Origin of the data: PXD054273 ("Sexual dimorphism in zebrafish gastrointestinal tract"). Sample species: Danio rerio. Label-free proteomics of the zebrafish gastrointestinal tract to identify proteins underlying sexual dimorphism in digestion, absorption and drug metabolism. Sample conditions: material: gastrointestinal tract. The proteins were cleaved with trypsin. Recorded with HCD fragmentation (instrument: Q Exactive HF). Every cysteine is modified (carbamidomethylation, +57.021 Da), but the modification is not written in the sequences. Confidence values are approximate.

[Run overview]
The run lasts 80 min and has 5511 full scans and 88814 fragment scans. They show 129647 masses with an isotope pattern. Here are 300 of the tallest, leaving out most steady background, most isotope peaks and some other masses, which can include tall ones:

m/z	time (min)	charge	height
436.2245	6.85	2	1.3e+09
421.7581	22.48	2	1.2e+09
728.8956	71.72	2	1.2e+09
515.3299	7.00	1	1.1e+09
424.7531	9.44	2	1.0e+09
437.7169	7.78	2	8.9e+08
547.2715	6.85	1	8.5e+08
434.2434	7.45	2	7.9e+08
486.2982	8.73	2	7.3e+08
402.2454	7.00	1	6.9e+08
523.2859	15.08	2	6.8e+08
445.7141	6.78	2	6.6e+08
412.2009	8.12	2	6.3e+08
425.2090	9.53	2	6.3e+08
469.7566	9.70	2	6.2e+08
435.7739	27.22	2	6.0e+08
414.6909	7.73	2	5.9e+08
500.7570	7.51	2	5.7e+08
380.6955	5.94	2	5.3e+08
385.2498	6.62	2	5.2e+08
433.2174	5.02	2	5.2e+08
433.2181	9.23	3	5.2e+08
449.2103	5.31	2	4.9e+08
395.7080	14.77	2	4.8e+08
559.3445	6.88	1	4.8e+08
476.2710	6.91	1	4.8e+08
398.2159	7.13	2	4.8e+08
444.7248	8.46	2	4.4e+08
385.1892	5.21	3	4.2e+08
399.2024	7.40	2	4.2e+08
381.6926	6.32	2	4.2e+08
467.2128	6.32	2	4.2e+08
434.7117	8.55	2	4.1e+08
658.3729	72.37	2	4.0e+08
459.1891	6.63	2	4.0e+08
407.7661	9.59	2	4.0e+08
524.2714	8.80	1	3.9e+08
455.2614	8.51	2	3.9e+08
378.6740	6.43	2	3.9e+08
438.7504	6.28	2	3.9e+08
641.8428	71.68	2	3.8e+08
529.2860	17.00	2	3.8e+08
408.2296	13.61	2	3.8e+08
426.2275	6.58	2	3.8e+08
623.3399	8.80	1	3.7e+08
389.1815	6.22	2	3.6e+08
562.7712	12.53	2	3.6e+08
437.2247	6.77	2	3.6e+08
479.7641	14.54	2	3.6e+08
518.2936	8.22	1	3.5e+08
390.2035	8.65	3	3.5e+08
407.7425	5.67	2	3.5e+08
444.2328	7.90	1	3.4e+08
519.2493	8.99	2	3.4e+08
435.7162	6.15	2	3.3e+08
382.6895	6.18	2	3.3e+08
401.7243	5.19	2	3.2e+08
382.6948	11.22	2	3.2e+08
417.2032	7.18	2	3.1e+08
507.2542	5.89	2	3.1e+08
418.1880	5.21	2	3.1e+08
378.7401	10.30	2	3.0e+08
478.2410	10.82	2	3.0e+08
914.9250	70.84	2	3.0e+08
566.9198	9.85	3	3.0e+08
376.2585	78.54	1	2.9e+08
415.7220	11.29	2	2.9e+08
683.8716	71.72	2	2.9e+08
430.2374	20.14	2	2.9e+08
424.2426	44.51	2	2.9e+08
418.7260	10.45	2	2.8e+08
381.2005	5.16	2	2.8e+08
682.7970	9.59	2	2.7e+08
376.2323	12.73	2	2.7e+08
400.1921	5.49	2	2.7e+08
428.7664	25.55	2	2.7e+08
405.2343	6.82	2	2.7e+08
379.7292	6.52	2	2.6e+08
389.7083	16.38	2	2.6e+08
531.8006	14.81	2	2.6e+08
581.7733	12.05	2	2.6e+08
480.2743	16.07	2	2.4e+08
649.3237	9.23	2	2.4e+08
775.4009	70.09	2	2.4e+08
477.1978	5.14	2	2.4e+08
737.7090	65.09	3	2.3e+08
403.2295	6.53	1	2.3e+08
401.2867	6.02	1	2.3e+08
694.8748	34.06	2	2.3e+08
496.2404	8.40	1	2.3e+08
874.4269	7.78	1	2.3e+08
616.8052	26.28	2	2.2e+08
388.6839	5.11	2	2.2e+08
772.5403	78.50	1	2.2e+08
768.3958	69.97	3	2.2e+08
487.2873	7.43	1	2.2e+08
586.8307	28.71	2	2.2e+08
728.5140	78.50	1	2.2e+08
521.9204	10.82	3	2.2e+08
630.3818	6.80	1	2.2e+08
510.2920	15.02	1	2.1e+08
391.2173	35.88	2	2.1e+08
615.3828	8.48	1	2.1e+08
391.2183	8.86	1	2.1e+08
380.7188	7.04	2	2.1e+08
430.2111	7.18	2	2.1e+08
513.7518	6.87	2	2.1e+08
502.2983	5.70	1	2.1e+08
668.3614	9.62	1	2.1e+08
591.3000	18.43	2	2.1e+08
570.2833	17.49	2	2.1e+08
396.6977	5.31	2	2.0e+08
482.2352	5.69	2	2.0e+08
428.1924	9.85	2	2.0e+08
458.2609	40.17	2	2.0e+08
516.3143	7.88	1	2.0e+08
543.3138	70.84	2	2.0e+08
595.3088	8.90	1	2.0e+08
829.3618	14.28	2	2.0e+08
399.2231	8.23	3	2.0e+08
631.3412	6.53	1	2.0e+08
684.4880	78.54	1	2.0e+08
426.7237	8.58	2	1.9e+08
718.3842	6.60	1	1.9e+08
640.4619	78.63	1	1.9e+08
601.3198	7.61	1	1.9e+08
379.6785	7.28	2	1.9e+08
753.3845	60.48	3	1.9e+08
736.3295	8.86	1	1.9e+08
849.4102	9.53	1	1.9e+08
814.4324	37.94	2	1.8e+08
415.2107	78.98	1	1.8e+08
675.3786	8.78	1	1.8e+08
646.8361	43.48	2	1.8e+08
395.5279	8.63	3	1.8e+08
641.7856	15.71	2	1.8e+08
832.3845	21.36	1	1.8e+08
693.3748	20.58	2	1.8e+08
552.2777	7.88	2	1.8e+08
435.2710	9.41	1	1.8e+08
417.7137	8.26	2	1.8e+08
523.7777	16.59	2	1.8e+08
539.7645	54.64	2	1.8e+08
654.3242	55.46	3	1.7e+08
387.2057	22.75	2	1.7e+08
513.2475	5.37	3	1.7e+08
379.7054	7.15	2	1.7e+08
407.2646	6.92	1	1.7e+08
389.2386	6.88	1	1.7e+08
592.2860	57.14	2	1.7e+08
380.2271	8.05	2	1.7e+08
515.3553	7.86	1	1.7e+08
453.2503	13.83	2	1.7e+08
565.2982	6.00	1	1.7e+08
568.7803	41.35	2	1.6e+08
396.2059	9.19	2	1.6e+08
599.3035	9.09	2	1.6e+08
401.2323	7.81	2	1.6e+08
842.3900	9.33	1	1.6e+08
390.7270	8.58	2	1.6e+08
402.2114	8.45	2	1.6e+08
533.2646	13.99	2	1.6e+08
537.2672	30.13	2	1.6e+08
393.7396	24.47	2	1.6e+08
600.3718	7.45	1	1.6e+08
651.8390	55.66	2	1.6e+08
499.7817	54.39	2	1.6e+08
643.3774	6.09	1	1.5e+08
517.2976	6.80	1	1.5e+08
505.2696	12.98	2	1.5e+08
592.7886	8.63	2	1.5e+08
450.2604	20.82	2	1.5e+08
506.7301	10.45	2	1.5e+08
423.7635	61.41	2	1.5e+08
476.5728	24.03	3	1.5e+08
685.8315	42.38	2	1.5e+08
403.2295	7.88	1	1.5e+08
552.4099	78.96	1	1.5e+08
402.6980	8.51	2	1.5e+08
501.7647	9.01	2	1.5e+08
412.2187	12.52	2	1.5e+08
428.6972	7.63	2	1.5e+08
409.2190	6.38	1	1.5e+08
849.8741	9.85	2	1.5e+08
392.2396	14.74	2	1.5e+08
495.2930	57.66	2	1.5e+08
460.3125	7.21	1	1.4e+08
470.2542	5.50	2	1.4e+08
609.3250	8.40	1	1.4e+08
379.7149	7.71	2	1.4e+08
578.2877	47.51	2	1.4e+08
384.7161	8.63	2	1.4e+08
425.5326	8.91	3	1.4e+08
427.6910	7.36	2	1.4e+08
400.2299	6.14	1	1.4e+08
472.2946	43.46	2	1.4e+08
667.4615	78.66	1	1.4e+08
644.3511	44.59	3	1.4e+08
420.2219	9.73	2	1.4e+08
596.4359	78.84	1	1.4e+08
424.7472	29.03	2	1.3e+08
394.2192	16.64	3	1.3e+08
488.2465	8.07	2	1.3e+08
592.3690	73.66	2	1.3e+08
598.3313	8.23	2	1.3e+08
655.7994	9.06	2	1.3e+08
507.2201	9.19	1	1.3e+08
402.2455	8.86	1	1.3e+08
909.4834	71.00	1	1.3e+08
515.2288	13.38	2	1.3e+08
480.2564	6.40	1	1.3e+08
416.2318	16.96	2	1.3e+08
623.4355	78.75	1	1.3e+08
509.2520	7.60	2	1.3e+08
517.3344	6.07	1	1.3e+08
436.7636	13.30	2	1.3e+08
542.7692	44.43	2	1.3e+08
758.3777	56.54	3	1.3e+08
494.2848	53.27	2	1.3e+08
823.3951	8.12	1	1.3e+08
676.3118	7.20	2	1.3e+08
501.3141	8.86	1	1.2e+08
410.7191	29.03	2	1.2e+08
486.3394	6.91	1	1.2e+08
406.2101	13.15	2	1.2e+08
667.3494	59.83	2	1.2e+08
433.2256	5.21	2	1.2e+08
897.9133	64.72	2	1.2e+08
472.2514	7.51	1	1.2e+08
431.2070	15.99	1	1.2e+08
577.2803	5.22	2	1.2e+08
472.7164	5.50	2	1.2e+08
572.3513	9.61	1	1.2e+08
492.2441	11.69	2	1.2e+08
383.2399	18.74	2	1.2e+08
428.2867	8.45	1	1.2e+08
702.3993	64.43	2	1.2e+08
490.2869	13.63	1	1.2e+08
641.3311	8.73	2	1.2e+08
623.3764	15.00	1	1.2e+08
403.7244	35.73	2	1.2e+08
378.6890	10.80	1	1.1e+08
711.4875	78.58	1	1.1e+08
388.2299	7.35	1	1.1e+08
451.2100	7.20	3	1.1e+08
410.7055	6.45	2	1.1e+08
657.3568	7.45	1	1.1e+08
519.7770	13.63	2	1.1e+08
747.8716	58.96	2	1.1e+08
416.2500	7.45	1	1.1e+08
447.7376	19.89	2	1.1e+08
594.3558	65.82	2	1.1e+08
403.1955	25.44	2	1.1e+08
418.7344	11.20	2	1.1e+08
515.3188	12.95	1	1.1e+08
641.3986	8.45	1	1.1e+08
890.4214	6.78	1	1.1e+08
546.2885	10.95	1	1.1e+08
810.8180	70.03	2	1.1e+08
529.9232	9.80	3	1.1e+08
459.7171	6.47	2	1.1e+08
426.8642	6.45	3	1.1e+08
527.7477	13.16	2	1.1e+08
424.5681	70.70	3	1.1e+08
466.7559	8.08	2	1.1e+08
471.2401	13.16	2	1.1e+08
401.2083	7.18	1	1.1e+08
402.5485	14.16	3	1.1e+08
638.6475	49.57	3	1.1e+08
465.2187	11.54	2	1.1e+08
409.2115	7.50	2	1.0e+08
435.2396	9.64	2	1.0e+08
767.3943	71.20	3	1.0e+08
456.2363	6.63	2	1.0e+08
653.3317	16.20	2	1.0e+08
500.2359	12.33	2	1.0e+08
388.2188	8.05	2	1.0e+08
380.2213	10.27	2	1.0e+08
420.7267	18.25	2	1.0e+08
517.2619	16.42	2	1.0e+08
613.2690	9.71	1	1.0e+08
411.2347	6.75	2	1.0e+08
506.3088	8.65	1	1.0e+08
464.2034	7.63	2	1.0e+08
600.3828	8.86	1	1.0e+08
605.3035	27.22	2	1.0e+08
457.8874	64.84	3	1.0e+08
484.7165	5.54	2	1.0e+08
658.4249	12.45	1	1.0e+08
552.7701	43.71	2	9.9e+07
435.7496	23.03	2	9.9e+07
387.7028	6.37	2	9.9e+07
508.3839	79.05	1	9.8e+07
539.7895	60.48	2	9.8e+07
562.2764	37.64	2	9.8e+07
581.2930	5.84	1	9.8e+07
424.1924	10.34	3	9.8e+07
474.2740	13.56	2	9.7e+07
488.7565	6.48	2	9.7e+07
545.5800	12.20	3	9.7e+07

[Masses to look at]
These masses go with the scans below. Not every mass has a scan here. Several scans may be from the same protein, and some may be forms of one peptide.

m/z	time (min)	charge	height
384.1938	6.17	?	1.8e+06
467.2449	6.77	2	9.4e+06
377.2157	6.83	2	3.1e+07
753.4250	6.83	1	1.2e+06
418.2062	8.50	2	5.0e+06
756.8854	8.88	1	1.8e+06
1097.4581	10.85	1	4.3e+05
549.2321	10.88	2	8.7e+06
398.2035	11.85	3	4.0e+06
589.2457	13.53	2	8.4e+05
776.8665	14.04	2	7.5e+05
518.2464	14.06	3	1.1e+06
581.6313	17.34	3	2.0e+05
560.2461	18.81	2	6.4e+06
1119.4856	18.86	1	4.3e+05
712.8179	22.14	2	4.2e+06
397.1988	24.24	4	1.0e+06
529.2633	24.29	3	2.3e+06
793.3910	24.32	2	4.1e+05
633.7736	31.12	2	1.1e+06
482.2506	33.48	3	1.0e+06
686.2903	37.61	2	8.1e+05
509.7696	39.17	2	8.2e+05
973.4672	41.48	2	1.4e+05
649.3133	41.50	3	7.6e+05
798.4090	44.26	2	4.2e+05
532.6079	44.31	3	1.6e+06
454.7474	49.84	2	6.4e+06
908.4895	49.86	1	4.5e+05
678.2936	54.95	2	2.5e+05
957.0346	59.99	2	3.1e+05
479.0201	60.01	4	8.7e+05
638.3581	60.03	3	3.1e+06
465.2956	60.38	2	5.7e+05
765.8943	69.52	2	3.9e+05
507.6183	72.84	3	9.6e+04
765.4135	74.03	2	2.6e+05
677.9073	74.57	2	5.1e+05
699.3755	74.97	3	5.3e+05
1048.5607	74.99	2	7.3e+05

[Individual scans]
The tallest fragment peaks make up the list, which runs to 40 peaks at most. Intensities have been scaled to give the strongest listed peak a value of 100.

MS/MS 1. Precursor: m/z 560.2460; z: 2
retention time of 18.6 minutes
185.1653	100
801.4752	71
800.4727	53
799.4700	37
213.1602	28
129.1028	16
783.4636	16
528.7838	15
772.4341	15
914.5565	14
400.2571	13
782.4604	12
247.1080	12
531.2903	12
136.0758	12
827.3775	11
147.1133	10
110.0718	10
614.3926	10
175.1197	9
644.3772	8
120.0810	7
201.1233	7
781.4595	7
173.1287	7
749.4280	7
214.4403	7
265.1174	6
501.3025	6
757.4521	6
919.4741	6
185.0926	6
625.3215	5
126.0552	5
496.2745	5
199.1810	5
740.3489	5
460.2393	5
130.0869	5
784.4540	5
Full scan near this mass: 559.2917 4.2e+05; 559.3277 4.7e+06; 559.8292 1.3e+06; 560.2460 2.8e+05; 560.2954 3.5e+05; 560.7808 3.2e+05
Proposed peptide: EYSDETFTK
Posterior probability: 90%
Annotated peaks:
* 129.1028 = y1-H2O+
* 136.0758 = Imm-Y
* 827.3775 = y7+
* 147.1133 = y1+
* 120.0810 = Imm-F
* 265.1174 = a2+
* 625.3215 = y5+
* 496.2745 = y4+
* 740.3489 = y6+
* 130.0869 = y1-NH3+

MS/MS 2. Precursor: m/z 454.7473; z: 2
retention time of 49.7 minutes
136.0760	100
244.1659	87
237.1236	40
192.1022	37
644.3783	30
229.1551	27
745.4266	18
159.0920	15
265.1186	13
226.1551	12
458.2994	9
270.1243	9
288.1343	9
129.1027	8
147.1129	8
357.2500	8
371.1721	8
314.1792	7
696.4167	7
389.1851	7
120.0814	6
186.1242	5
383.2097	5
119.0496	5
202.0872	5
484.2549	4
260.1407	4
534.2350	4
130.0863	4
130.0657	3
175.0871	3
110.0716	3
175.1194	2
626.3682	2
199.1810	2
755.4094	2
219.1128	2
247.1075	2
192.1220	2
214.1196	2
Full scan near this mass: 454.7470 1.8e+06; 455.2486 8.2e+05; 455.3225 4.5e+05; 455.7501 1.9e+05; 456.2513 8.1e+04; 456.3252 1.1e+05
Proposed peptide: YTWTIPK
Posterior probability: 99%
Annotated peaks:
* 136.0760 = Imm-Y
* 244.1659 = y2+
* 237.1236 = a2+
* 644.3783 = y5+
* 745.4266 = y6+
* 159.0920 = Imm-W
* 265.1186 = b2+
* 226.1551 = y2-H2O+
* 458.2994 = y4+
* 270.1243 = TW-H2O internal
* 288.1343 = TW internal
* 129.1027 = y1-H2O+
* 147.1129 = y1+
* 357.2500 = y3+
* 371.1721 = TWT-H2O internal
* 314.1792 = y5-NH3++
* 389.1851 = TWT internal
* 260.1407 = TW-CO internal
* 534.2350 = b4-H2O+
* 130.0863 = y1-NH3+
* 626.3682 = y5-H2O+
* 247.1075 = b2-H2O+

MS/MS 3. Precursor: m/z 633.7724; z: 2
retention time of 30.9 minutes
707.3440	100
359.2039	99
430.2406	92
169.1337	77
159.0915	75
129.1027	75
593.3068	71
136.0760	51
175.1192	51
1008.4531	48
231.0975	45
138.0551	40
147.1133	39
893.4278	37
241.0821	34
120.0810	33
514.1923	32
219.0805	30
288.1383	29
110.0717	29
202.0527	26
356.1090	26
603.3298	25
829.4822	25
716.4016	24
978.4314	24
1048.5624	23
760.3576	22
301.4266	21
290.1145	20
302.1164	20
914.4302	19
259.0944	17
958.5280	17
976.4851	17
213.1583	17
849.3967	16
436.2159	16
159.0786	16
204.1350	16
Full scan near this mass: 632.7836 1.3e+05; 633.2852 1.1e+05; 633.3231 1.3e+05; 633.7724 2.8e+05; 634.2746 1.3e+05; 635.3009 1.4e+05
Proposed peptide: EEDWNYAPSR
Posterior probability: 99%
Annotated peaks:
* 707.3440 = y6+
* 359.2039 = y3+
* 430.2406 = y4+
* 159.0915 = Imm-W
* 593.3068 = y5+
* 136.0760 = Imm-Y
* 175.1192 = y1+
* 1008.4531 = y8+
* 231.0975 = a2+
* 893.4278 = y7+
* 241.0821 = b2-H2O+
* 356.1090 = b3-H2O+
* 302.1164 = DW internal
* 259.0944 = b2+

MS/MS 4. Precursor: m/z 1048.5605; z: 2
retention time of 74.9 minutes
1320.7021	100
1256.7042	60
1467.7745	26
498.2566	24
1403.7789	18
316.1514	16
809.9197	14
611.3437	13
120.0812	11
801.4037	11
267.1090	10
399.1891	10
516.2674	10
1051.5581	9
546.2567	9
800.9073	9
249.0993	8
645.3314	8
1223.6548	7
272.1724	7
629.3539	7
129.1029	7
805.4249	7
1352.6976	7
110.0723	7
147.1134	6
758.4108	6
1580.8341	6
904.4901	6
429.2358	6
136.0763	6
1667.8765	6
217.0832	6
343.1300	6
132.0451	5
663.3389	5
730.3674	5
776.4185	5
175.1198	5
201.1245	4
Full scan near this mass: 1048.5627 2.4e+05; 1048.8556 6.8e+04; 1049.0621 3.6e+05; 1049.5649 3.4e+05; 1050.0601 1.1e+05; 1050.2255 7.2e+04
Proposed peptide: TDVLSLFPATFVTATM(ox)IPR
Posterior probability: 99%
Annotated peaks:
* 1320.7021 = y12+
* 1256.7042 = y12-CH4SO+
* 1467.7745 = y13+
* 498.2566 = b5-H2O+
* 1403.7789 = y13-CH4SO+
* 316.1514 = b3+
* 611.3437 = b6-H2O+
* 120.0812 = Imm-F
* 516.2674 = b5+
* 1051.5581 = y9+
* 1223.6548 = y11+
* 272.1724 = y2+
* 629.3539 = b6+
* 805.4249 = y7+
* 758.4108 = b7-H2O+
* 1580.8341 = y14+
* 904.4901 = y8+
* 429.2358 = b4+
* 1667.8765 = y15+
* 217.0832 = b2+
* 776.4185 = b7+
* 175.1198 = y1+
* 201.1245 = LS internal

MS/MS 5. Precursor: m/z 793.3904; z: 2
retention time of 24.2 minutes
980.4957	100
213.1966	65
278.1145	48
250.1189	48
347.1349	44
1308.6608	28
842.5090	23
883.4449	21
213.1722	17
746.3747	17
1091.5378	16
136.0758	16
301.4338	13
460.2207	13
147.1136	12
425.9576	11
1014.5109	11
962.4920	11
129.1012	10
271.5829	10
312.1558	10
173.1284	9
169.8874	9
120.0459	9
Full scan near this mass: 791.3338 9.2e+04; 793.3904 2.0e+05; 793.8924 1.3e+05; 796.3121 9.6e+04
Proposed peptide: NYSIQPHGLHYEK
Posterior probability: 90%
Annotated peaks:
* 980.4957 = y8+
* 278.1145 = b2+
* 250.1189 = a2+
* 347.1349 = b3-H2O+
* 1308.6608 = y11+
* 883.4449 = y7+
* 746.3747 = y6+
* 1091.5378 = y9-NH3+
* 136.0758 = Imm-Y
* 460.2207 = b4-H2O+
* 147.1136 = y1+
* 962.4920 = y8-H2O+
* 129.1012 = y1-H2O+

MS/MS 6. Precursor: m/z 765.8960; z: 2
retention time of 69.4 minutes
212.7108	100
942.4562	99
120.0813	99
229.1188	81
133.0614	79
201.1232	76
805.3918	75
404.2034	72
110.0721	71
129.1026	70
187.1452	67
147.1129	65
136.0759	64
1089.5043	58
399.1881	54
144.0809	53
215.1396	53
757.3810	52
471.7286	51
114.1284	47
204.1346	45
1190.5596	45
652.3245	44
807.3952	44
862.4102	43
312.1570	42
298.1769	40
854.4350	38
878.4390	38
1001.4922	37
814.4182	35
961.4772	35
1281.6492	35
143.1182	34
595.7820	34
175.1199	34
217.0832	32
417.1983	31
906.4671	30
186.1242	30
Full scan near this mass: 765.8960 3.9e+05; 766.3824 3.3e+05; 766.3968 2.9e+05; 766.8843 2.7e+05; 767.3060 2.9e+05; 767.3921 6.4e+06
Proposed peptide: DTLSIFPHTSVTVN
Posterior probability: 90%
Annotated peaks:
* 120.0813 = Imm-F
* 133.0614 = y1+
* 110.0721 = Imm-H
* 399.1881 = b4-H2O+
* 757.3810 = y7+
* 312.1570 = b3-H2O+
* 854.4350 = y8+
* 1001.4922 = y9+
* 1281.6492 = b12-H2O+
* 217.0832 = b2+
* 417.1983 = b4+

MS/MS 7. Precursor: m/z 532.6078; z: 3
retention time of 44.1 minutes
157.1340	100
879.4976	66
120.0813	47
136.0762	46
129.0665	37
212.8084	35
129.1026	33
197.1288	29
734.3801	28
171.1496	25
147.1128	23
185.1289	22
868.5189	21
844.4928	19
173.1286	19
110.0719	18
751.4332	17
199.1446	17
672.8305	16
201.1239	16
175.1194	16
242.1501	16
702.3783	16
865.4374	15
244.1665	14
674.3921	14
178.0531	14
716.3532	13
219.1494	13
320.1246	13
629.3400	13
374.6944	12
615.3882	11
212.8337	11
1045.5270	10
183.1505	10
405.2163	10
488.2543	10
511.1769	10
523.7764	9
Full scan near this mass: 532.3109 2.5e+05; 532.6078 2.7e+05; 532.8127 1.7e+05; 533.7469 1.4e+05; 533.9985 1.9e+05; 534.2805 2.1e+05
Proposed peptide: GADEEHLGIM(ox)GPIIK
Posterior probability: 90%
Annotated peaks:
* 129.0665 = b2+
* 129.1026 = y1-H2O+
* 734.3801 = y13++
* 147.1128 = y1+
* 844.4928 = y8+
* 110.0719 = Imm-H
* 702.3783 = y13-CH4SO++
* 674.3921 = y6+
* 716.3532 = b14-H2O++
* 320.1246 = b6++

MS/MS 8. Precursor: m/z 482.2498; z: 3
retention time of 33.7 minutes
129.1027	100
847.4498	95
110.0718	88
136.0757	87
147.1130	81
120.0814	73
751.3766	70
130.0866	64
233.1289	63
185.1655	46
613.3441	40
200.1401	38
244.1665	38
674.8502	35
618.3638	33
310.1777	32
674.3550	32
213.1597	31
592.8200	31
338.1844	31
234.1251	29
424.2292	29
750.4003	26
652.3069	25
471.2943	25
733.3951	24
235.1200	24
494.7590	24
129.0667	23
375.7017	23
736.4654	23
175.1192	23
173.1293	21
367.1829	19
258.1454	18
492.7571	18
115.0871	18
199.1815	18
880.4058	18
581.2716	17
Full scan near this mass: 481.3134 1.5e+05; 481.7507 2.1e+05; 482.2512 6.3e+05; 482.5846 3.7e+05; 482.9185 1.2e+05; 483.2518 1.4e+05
Proposed peptide: PYSLHPHGVFYK
Posterior probability: 99%
Annotated peaks:
* 129.1027 = y1-H2O+
* 847.4498 = y7+
* 110.0718 = Imm-H
* 136.0757 = Imm-Y
* 147.1130 = y1+
* 120.0814 = Imm-F
* 130.0866 = y1-NH3+
* 233.1289 = a2+
* 613.3441 = y5+
* 310.1777 = y2+
* 674.3550 = y11++
* 592.8200 = y10++
* 338.1844 = SLH internal
* 424.2292 = y7++
* 750.4003 = y6+
* 235.1200 = HP internal
* 494.7590 = b9++
* 375.7017 = y6++
* 367.1829 = y6-NH3++
* 492.7571 = y8++

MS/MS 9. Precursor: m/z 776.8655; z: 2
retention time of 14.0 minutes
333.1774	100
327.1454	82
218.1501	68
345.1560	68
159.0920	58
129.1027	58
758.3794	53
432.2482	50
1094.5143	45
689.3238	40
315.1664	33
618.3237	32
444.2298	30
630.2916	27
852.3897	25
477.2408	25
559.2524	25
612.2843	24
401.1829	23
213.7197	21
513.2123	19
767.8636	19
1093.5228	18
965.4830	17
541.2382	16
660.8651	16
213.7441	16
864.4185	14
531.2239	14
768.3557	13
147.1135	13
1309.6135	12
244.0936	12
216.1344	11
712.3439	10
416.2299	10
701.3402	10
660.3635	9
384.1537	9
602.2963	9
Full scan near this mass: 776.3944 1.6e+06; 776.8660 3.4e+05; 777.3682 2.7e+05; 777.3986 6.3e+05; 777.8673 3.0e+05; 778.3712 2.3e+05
Proposed peptide: KDSEGALYPDGTSGR
Posterior probability: 90%
Annotated peaks:
* 689.3238 = y7+
* 852.3897 = y8+
* 477.2408 = y5+
* 767.8636 = parent-H2O++
* 1093.5228 = y11+
* 965.4830 = y9+
* 864.4185 = b8+
* 768.3557 = parent-NH3++
* 1309.6135 = y13+
* 216.1344 = a2+
* 701.3402 = b7+

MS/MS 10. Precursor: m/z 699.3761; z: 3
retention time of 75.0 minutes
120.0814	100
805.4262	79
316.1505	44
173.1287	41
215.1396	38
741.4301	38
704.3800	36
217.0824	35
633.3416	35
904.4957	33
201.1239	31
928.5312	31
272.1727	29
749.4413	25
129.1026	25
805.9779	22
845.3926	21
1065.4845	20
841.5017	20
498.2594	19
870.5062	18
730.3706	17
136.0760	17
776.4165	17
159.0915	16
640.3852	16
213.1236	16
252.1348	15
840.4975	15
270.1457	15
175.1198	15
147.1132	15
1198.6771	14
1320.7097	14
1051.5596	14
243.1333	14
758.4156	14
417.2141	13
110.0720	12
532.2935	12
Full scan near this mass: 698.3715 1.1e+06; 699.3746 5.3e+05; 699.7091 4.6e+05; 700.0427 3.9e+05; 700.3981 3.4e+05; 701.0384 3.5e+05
Same neutral mass as scan 4, in a different charge state and at about the same time. Shared peaks include scan 4's b3+, b7+, y1+, y2+, y7+, y8+, y9+ and y12+.
Proposed peptide: TDVLSLFPATFVTATM(ox)IPR
Posterior probability: 99%
Annotated peaks:
* 120.0814 = Imm-F
* 805.4262 = y7+
* 316.1505 = b3+
* 173.1287 = LS-CO internal
* 741.4301 = y7-CH4SO+
* 704.3800 = y6+
* 217.0824 = b2+
* 633.3416 = y5+
* 904.4957 = y8+
* 201.1239 = LS internal
* 272.1727 = y2+
* 498.2594 = b5-H2O+
* 776.4165 = b7+
* 252.1348 = PAT-H2O internal
* 840.4975 = y8-CH4SO+
* 270.1457 = PAT internal
* 175.1198 = y1+
* 1320.7097 = y12+
* 1051.5596 = y9+
* 758.4156 = b7-H2O+
* 417.2141 = FPAT internal
* 532.2935 = y4+

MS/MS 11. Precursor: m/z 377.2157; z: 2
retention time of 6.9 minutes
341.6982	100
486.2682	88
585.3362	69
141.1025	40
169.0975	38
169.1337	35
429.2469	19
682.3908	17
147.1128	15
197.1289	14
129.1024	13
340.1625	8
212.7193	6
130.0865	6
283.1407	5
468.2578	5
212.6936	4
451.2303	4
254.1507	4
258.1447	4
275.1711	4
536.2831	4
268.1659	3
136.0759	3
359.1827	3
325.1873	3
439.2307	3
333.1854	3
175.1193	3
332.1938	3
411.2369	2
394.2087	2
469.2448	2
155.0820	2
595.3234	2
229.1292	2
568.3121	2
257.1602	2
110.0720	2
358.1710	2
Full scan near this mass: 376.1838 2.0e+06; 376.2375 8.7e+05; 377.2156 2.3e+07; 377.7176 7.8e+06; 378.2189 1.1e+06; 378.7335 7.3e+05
Proposed peptide: APVGPGQK
Posterior probability: 99%
Annotated peaks:
* 341.6982 = y7++
* 486.2682 = y5+
* 585.3362 = y6+
* 141.1025 = a2+
* 169.0975 = b2+
* 169.1337 = PV-CO internal
* 429.2469 = y4+
* 682.3908 = y7+
* 147.1128 = y1+
* 197.1289 = PV internal
* 129.1024 = y1-H2O+
* 340.1625 = GPGQ internal
* 130.0865 = y1-NH3+
* 283.1407 = PGQ internal
* 254.1507 = PVG internal
* 258.1447 = y2-NH3+
* 275.1711 = y2+
* 536.2831 = PVGPGQ internal
* 268.1659 = b3+
* 325.1873 = b4+
* 333.1854 = y7-NH3++
* 332.1938 = y3+
* 411.2369 = y4-H2O+
* 469.2448 = y5-NH3+
* 155.0820 = GP internal
* 568.3121 = y6-NH3+
* 257.1602 = y2-H2O+

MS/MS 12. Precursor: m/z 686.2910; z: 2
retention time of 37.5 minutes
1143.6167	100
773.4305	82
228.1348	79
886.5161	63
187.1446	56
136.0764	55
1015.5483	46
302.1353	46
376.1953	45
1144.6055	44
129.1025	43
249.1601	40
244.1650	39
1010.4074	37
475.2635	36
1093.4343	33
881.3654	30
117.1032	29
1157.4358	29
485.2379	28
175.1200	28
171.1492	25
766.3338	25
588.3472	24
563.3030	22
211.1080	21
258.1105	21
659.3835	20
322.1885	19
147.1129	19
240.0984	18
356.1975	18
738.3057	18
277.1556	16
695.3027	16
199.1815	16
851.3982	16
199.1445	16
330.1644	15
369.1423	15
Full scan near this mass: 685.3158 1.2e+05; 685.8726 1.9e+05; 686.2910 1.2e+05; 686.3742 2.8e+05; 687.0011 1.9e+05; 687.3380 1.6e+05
Proposed peptide: TLM(ox)EDADEEFR
Posterior probability: 99%
Annotated peaks:
* 187.1446 = a2+
* 1010.4074 = y8+
* 881.3654 = y7+
* 1157.4358 = y9+
* 175.1200 = y1+
* 766.3338 = y6+
* 322.1885 = y2+
* 695.3027 = y5+

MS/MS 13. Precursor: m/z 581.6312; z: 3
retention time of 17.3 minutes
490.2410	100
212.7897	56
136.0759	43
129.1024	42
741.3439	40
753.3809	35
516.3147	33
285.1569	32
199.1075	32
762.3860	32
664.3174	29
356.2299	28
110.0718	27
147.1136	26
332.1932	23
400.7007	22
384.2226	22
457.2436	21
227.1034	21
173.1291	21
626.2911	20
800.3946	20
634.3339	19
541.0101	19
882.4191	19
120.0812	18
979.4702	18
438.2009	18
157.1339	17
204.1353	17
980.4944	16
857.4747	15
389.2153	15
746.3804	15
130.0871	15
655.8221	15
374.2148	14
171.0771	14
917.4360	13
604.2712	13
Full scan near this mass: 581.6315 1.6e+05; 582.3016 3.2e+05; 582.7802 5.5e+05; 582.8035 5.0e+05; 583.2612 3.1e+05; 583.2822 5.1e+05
Proposed peptide: RNYSIQPHGLHYEK via the M+1 peak
Posterior probability: 75%
Next best: something else (25%)
Annotated peaks:
* 490.2410 = b8-NH3++
* 136.0759 = Imm-Y
* 129.1024 = y1-H2O+
* 762.3860 = b6+
* 110.0718 = Imm-H
* 147.1136 = y1+
* 634.3339 = b5+
* 979.4702 = b8-NH3+
* 980.4944 = y8+
* 746.3804 = y6+
* 130.0871 = y1-NH3+

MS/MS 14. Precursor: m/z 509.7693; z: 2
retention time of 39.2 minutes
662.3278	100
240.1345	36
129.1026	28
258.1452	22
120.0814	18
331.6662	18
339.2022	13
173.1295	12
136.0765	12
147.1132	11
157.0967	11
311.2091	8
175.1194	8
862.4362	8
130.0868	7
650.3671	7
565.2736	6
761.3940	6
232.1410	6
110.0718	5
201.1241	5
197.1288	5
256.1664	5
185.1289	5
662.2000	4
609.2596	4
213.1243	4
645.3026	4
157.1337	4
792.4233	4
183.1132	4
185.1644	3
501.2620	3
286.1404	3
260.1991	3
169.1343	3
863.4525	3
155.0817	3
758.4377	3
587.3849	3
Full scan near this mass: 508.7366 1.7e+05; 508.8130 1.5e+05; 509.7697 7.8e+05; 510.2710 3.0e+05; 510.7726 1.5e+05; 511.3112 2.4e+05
Proposed peptide: GVTVPGFEGR
Posterior probability: 99%
Annotated peaks:
* 662.3278 = y6+
* 240.1345 = b3-H2O+
* 129.1026 = a2+
* 258.1452 = b3+
* 120.0814 = Imm-F
* 331.6662 = y6++
* 339.2022 = b4-H2O+
* 173.1295 = VT-CO internal
* 157.0967 = b2+
* 175.1194 = y1+
* 862.4362 = y8+
* 565.2736 = y5+
* 761.3940 = y7+
* 232.1410 = y2+
* 201.1241 = VT internal
* 197.1288 = VP internal
* 645.3026 = y6-NH3+
* 183.1132 = VT-H2O internal
* 501.2620 = parent-NH3++
* 169.1343 = VP-CO internal
* 155.0817 = PG internal

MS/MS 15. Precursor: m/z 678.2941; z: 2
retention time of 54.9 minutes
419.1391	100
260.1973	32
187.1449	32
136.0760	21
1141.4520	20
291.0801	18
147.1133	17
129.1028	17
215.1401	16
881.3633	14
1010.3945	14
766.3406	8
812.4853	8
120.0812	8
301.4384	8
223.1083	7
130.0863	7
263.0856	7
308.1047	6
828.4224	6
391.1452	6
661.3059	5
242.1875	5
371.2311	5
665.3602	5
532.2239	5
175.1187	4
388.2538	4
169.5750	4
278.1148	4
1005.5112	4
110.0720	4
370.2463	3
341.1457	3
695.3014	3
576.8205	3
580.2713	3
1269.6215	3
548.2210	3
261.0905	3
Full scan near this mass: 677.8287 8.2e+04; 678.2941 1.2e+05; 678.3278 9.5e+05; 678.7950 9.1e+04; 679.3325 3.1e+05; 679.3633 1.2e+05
Against scan 12, the neutral mass is about 15.99 Da lighter. Shared peaks include scan 12's y1+, y5+, y6+, y7+ and y8+. Shifted by that mass: scan 12's y9+ to 1141.4520.
Proposed peptide: TLMEDADEEFR
Posterior probability: 99%
Annotated peaks:
* 187.1449 = a2+
* 1141.4520 = y9+
* 215.1401 = b2+
* 881.3633 = y7+
* 1010.3945 = y8+
* 766.3406 = y6+
* 120.0812 = Imm-F
* 175.1187 = y1+
* 695.3014 = y5+
* 580.2713 = y4+

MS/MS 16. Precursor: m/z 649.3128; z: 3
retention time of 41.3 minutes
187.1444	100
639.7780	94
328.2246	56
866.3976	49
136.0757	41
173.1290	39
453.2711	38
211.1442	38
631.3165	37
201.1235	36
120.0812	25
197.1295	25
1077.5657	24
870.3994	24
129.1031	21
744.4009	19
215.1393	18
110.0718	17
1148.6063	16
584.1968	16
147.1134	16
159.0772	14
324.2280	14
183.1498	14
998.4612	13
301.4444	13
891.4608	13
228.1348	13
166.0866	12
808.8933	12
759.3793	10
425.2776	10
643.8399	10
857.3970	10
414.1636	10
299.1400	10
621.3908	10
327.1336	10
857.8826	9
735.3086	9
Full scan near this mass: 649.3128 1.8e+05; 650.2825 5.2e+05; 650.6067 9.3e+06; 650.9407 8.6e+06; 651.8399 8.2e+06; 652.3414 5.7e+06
Proposed peptide: TIDSDEHASVFLSNGPTR
Posterior probability: 90%
Annotated peaks:
* 187.1444 = a2+
* 866.3976 = y16++
* 631.3165 = y6+
* 120.0812 = Imm-F
* 197.1295 = b2-H2O+
* 1077.5657 = y10+
* 744.4009 = y7+
* 215.1393 = b2+
* 110.0718 = Imm-H
* 1148.6063 = y11+
* 891.4608 = y8+
* 808.8933 = y15++
* 857.3970 = y16-H2O++
* 857.8826 = y16-NH3++

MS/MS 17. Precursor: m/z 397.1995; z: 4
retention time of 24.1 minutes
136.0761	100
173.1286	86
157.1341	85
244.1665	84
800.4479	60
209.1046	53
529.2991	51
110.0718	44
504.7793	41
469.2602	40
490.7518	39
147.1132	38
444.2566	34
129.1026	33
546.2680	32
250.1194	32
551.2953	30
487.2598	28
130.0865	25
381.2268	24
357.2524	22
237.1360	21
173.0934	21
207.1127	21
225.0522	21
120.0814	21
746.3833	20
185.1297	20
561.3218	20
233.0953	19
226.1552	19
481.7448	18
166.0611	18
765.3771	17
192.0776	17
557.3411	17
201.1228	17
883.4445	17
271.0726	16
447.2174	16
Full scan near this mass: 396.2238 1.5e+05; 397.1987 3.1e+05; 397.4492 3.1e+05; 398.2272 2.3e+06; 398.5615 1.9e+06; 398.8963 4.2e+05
The same neutral mass as scan 5, at another charge and at about the same time. The peaks in common include scan 5's y1+, y6+ and y7+.
Proposed peptide: NYSIQPHGLHYEK
Posterior probability: 90%
Annotated peaks:
* 136.0761 = Imm-Y
* 110.0718 = Imm-H
* 490.7518 = y8++
* 147.1132 = y1+
* 129.1026 = y1-H2O+
* 546.2680 = y9-NH3++
* 250.1194 = a2+
* 130.0865 = y1-NH3+
* 746.3833 = y6+
* 481.7448 = y8-H2O++
* 883.4445 = y7+

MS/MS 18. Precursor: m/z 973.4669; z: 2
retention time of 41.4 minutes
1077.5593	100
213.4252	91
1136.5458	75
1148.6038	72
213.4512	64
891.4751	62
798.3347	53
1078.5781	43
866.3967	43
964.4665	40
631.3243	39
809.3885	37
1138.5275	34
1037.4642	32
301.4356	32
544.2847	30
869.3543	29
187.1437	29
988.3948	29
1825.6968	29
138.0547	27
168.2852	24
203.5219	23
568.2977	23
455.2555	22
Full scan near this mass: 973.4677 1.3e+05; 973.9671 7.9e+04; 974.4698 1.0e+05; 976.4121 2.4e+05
Same neutral mass as scan 16, at another charge and at about the same time. Recurring here: scan 16's y6+, y8+, y10+, y11+ and y16++.
Proposed peptide: TIDSDEHASVFLSNGPTR
Posterior probability: 90%
Annotated peaks:
* 1077.5593 = y10+
* 1148.6038 = y11+
* 891.4751 = y8+
* 798.3347 = b7+
* 866.3967 = y16++
* 964.4665 = parent-H2O++
* 631.3243 = y6+
* 1037.4642 = b10-H2O+
* 544.2847 = y5+
* 869.3543 = b8+
* 187.1437 = a2+

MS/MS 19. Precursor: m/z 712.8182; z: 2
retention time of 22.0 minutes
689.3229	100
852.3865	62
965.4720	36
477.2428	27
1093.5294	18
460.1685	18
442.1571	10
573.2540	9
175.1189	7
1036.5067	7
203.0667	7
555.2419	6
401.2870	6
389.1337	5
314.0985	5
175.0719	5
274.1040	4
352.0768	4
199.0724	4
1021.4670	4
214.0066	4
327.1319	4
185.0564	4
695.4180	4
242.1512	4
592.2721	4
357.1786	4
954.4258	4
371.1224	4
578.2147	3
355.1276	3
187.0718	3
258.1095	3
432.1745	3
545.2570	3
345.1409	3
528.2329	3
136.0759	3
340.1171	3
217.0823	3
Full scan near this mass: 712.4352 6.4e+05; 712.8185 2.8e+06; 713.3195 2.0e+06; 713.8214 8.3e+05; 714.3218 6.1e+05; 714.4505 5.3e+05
Compared with scan 9, this peptide measures about 128.09 Da lighter. Recurring here: scan 9's y5+, y7+, y8+, y9+ and y11+. Shifted by that mass: that scan's b7+ to 573.2540 (b6+ here).
Proposed peptide: DSEGALYPDGTSGR
Posterior probability: 99%
Annotated peaks:
* 689.3229 = y7+
* 852.3865 = y8+
* 965.4720 = y9+
* 477.2428 = y5+
* 1093.5294 = y11+
* 460.1685 = b5+
* 442.1571 = b5-H2O+
* 573.2540 = b6+
* 175.1189 = y1+
* 1036.5067 = y10+
* 203.0667 = b2+
* 555.2419 = b6-H2O+
* 389.1337 = b4+
* 314.0985 = b3-H2O+
* 175.0719 = a2+
* 274.1040 = SEG internal
* 199.0724 = SE-H2O internal
* 185.0564 = b2-H2O+
* 242.1512 = GAL internal
* 592.2721 = y6+
* 371.1224 = b4-H2O+
* 187.0718 = EG internal
* 258.1095 = EGA internal
* 432.1745 = a5+
* 545.2570 = a6+
* 345.1409 = SEGA internal
* 136.0759 = Imm-Y
* 217.0823 = SE internal

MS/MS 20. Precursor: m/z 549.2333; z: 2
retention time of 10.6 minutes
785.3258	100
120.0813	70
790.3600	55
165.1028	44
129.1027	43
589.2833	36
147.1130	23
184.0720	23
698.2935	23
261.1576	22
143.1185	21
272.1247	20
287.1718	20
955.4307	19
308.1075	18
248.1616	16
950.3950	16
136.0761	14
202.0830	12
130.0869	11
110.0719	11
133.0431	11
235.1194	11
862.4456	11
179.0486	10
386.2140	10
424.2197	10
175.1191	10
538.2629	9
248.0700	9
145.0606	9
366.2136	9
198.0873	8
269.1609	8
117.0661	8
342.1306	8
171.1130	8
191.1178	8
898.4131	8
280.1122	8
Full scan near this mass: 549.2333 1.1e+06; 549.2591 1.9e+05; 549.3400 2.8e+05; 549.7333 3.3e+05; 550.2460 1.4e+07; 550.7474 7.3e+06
Proposed peptide: FCSNPEDTK
Posterior probability: 99%
Annotated peaks:
* 120.0813 = Imm-F
* 790.3600 = y7+
* 129.1027 = y1-H2O+
* 589.2833 = y5+
* 147.1130 = y1+
* 308.1075 = b2+
* 248.1616 = y2+
* 950.3950 = y8+
* 130.0869 = y1-NH3+
* 133.0431 = Imm-C(cam)
* 342.1306 = PED internal
* 280.1122 = a2+

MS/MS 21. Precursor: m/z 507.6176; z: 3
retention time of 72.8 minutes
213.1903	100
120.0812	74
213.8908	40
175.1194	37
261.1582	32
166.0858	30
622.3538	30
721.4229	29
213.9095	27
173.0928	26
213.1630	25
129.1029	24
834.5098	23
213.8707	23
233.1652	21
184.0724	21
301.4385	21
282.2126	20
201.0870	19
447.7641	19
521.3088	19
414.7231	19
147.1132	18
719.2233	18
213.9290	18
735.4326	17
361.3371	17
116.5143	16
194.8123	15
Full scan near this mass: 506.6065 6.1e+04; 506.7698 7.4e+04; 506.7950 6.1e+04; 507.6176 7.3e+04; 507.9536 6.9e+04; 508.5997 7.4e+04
Proposed peptide: AETGDVIIVTFLNK via the M+1 peak
Posterior probability: 99%
Annotated peaks:
* 120.0812 = Imm-F
* 261.1582 = y2+
* 622.3538 = y5+
* 721.4229 = y6+
* 173.0928 = a2+
* 129.1029 = y1-H2O+
* 834.5098 = y7+
* 201.0870 = b2+
* 521.3088 = y4+
* 147.1132 = y1+

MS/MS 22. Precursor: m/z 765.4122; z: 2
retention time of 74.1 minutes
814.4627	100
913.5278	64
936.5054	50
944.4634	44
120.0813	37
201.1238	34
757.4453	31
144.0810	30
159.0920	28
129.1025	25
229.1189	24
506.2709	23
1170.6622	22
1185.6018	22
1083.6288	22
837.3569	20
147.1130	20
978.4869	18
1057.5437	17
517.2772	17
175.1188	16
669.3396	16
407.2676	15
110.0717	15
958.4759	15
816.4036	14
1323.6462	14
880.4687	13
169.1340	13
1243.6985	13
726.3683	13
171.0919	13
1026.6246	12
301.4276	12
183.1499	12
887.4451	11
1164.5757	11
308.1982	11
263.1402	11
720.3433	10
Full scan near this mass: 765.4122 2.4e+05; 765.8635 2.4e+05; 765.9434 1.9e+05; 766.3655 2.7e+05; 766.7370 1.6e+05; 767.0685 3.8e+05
Proposed peptide: DLMSGLVGPLIVCR
Posterior probability: 99%
Annotated peaks:
* 814.4627 = y7+
* 913.5278 = y8+
* 201.1238 = a2+
* 757.4453 = y6+
* 229.1189 = b2+
* 1170.6622 = y11+
* 1083.6288 = y10+
* 175.1188 = y1+
* 1026.6246 = y9+

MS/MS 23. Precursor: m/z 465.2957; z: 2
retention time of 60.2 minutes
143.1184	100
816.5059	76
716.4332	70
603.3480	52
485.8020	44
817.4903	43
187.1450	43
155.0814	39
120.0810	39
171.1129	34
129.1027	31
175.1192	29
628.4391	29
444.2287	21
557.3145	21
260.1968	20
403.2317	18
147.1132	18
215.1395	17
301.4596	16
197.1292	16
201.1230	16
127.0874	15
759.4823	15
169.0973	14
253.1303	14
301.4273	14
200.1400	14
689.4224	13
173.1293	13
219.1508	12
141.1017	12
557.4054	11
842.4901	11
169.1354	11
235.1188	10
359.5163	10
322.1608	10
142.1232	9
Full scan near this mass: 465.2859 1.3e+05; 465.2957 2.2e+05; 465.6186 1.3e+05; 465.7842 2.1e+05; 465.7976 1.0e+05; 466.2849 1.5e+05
Proposed peptide: IGMAAIILK
Posterior probability: 99%
Annotated peaks:
* 143.1184 = a2+
* 816.5059 = y8+
* 171.1129 = b2+
* 129.1027 = y1-H2O+
* 628.4391 = y6+
* 444.2287 = b5+
* 557.3145 = b6+
* 260.1968 = y2+
* 147.1132 = y1+
* 759.4823 = y7+
* 557.4054 = y5+

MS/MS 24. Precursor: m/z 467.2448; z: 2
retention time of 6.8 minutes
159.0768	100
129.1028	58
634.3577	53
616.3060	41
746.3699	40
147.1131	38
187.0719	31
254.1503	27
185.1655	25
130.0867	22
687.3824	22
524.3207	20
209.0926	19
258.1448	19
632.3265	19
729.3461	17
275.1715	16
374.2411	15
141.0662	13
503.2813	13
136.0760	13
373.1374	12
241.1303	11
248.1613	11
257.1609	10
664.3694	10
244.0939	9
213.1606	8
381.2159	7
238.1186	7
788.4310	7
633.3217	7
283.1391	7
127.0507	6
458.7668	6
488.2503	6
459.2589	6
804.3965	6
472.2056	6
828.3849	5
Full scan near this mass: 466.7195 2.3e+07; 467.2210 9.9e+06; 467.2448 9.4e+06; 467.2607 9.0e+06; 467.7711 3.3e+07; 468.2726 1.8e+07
Proposed peptide: none found

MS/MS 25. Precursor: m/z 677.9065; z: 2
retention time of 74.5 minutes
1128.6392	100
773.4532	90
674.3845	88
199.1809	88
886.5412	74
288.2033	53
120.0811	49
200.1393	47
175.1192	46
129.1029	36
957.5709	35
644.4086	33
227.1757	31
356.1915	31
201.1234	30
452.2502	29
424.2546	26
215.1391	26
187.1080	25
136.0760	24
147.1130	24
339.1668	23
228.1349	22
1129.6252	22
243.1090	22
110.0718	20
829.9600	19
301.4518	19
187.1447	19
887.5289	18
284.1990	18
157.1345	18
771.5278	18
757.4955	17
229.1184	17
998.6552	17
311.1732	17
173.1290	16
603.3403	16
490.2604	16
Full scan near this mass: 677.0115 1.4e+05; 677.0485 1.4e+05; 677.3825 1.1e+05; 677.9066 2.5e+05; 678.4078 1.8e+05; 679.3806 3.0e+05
Proposed peptide: LLGNALVALSDLR
Posterior probability: 99%
Annotated peaks:
* 1128.6392 = y11+
* 773.4532 = y7+
* 674.3845 = y6+
* 199.1809 = a2+
* 886.5412 = y8+
* 288.2033 = y2+
* 175.1192 = y1+
* 957.5709 = y9+
* 227.1757 = b2+
* 356.1915 = LGNA internal
* 201.1234 = LS internal
* 452.2502 = b5-NH3+
* 243.1090 = GNA internal
* 284.1990 = b3+
* 229.1184 = DL internal
* 173.1290 = LS-CO internal
* 490.2604 = y4+

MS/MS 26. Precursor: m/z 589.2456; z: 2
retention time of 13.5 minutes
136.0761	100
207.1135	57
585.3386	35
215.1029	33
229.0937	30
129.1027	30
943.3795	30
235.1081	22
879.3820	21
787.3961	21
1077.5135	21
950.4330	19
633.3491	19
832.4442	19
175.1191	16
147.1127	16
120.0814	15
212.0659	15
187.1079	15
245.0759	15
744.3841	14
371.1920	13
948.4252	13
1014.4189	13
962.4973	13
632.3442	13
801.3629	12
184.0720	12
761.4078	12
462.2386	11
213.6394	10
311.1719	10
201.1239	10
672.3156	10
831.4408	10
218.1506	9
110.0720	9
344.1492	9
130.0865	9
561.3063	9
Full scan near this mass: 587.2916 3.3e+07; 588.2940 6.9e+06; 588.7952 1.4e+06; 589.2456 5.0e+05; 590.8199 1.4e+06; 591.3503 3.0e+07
Proposed peptide: YAGDFM(ox)ESNK
Posterior probability: 90%
Annotated peaks:
* 136.0761 = Imm-Y
* 207.1135 = a2+
* 129.1027 = y1-H2O+
* 943.3795 = y8+
* 235.1081 = b2+
* 879.3820 = y8-CH4SO+
* 147.1127 = y1+
* 120.0814 = Imm-F
* 1014.4189 = y9+
* 130.0865 = y1-NH3+

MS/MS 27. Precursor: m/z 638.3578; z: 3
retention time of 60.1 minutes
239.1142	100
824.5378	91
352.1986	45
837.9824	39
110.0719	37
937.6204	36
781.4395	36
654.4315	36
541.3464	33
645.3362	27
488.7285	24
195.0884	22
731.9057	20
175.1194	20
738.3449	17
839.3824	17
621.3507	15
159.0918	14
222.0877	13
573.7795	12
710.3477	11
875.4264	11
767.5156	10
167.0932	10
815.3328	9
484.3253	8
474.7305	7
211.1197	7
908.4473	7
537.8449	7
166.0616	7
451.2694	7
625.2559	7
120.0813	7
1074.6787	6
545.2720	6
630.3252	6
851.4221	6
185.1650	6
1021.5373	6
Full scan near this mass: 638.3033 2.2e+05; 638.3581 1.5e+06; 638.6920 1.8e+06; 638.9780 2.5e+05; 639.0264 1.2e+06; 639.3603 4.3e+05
Proposed peptide: THIVGSDEHLGILGPVIR
Posterior probability: 99%
Annotated peaks:
* 239.1142 = b2+
* 824.5378 = y8+
* 352.1986 = b3+
* 837.9824 = y16++
* 110.0719 = Imm-H
* 937.6204 = y9+
* 781.4395 = y15++
* 654.4315 = y6+
* 541.3464 = y5+
* 488.7285 = b9++
* 731.9057 = y14++
* 175.1194 = y1+
* 573.7795 = b11++
* 710.3477 = b7+
* 767.5156 = y7+
* 484.3253 = y4+
* 211.1197 = a2+
* 537.8449 = y10++
* 451.2694 = b4+
* 1074.6787 = y10+
* 545.2720 = b10++
* 630.3252 = b12++

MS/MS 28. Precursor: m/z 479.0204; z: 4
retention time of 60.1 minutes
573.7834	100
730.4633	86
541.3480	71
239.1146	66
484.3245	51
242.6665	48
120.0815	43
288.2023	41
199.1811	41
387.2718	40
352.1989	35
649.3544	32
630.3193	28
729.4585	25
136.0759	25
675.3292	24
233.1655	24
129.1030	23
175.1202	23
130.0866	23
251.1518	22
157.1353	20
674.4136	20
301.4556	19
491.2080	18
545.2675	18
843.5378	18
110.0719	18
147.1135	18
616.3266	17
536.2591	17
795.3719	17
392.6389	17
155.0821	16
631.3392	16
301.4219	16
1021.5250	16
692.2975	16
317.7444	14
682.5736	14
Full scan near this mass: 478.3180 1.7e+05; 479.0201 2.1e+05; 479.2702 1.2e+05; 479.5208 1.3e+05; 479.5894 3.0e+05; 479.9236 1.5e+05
The same neutral mass as scan 27, in a different charge state and at about the same time. Shared peaks include scan 27's b2+, b3+, b10++, b11++, b12++, y1+, y4+ and y5+.
Proposed peptide: THIVGSDEHLGILGPVIR
Posterior probability: 99%
Annotated peaks:
* 573.7834 = b11++
* 541.3480 = y5+
* 239.1146 = b2+
* 484.3245 = y4+
* 242.6665 = y4++
* 288.2023 = y2+
* 387.2718 = y3+
* 352.1989 = b3+
* 630.3193 = b12++
* 175.1202 = y1+
* 251.1518 = HI internal
* 545.2675 = b10++
* 110.0719 = Imm-H
* 536.2591 = b10-H2O++
* 155.0821 = GP internal

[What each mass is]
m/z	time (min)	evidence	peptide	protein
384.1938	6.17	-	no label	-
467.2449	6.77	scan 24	no label	-
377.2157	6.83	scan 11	APVGPGQK	hephl1a
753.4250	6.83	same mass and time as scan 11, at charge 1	APVGPGQK	hephl1a
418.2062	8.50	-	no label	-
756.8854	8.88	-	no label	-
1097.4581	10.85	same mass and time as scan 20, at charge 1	FCSNPEDTK	hephl1a
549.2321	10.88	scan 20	FCSNPEDTK	hephl1a
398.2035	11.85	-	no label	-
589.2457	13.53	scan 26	YAGDFM(ox)ESNK	hephl1a
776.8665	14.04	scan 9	KDSEGALYPDGTSGR	hephl1a
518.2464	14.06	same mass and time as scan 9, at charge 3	KDSEGALYPDGTSGR	hephl1a
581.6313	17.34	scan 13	RNYSIQPHGLHYEK via the M+1 peak (uncertain)	hephl1a, if the peptide is right
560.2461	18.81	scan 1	EYSDETFTK	hephl1a
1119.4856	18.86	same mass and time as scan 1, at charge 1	EYSDETFTK	hephl1a
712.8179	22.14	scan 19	DSEGALYPDGTSGR	hephl1a
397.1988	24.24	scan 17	NYSIQPHGLHYEK	hephl1a
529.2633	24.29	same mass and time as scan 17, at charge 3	NYSIQPHGLHYEK	hephl1a
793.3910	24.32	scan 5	NYSIQPHGLHYEK	hephl1a
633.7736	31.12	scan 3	EEDWNYAPSR	hephl1a
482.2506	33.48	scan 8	PYSLHPHGVFYK	hephl1a
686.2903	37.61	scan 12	TLM(ox)EDADEEFR	hephl1a
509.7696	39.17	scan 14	GVTVPGFEGR	slc27a2b
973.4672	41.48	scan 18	TIDSDEHASVFLSNGPTR	hephl1a
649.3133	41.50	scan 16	TIDSDEHASVFLSNGPTR	hephl1a
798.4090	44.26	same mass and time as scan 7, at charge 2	GADEEHLGIM(ox)GPIIK	hephl1a
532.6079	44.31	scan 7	GADEEHLGIM(ox)GPIIK	hephl1a
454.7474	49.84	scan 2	YTWTIPK	hephl1a
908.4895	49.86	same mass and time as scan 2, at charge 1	YTWTIPK	hephl1a
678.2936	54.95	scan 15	TLMEDADEEFR	hephl1a
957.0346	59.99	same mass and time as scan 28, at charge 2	THIVGSDEHLGILGPVIR	hephl1a
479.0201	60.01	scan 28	THIVGSDEHLGILGPVIR	hephl1a
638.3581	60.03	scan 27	THIVGSDEHLGILGPVIR	hephl1a
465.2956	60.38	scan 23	IGMAAIILK	slc27a2b
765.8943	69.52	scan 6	DTLSIFPHTSVTVN	hephl1a
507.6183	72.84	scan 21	AETGDVIIVTFLNK via the M+1 peak	hephl1a
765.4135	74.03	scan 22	DLMSGLVGPLIVCR	hephl1a
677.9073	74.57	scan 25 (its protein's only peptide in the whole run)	LLGNALVALSDLR	bag6 (rests on one peptide)
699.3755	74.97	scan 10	TDVLSLFPATFVTATM(ox)IPR	hephl1a
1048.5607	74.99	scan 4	TDVLSLFPATFVTATM(ox)IPR	hephl1a

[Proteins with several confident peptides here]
- Scans 1, 2, 3, 4, 5, 6, 7, 8, 9, 10, 11, 12, 15, 16, 17, 18, 19, 20, 21, 22, 26, 27 and 28: 18 peptides of ferroxidase (hephl1a, X1WD76). These scans cover residues 31-40, 48-65, 119-145, 243-262, 319-337, 444-475, 479-491, 505-512, 669-682, 783-791, 796-810, 854-860, 885-898 and 948-957 of its 1094 residues. Scan 13 may belong here too.
- Scans 14 and 23: 2 peptides of long-chain-fatty-acid--CoA ligase (slc27a2b, F6NGD6). These scans cover residues 510-528 of its 616 residues.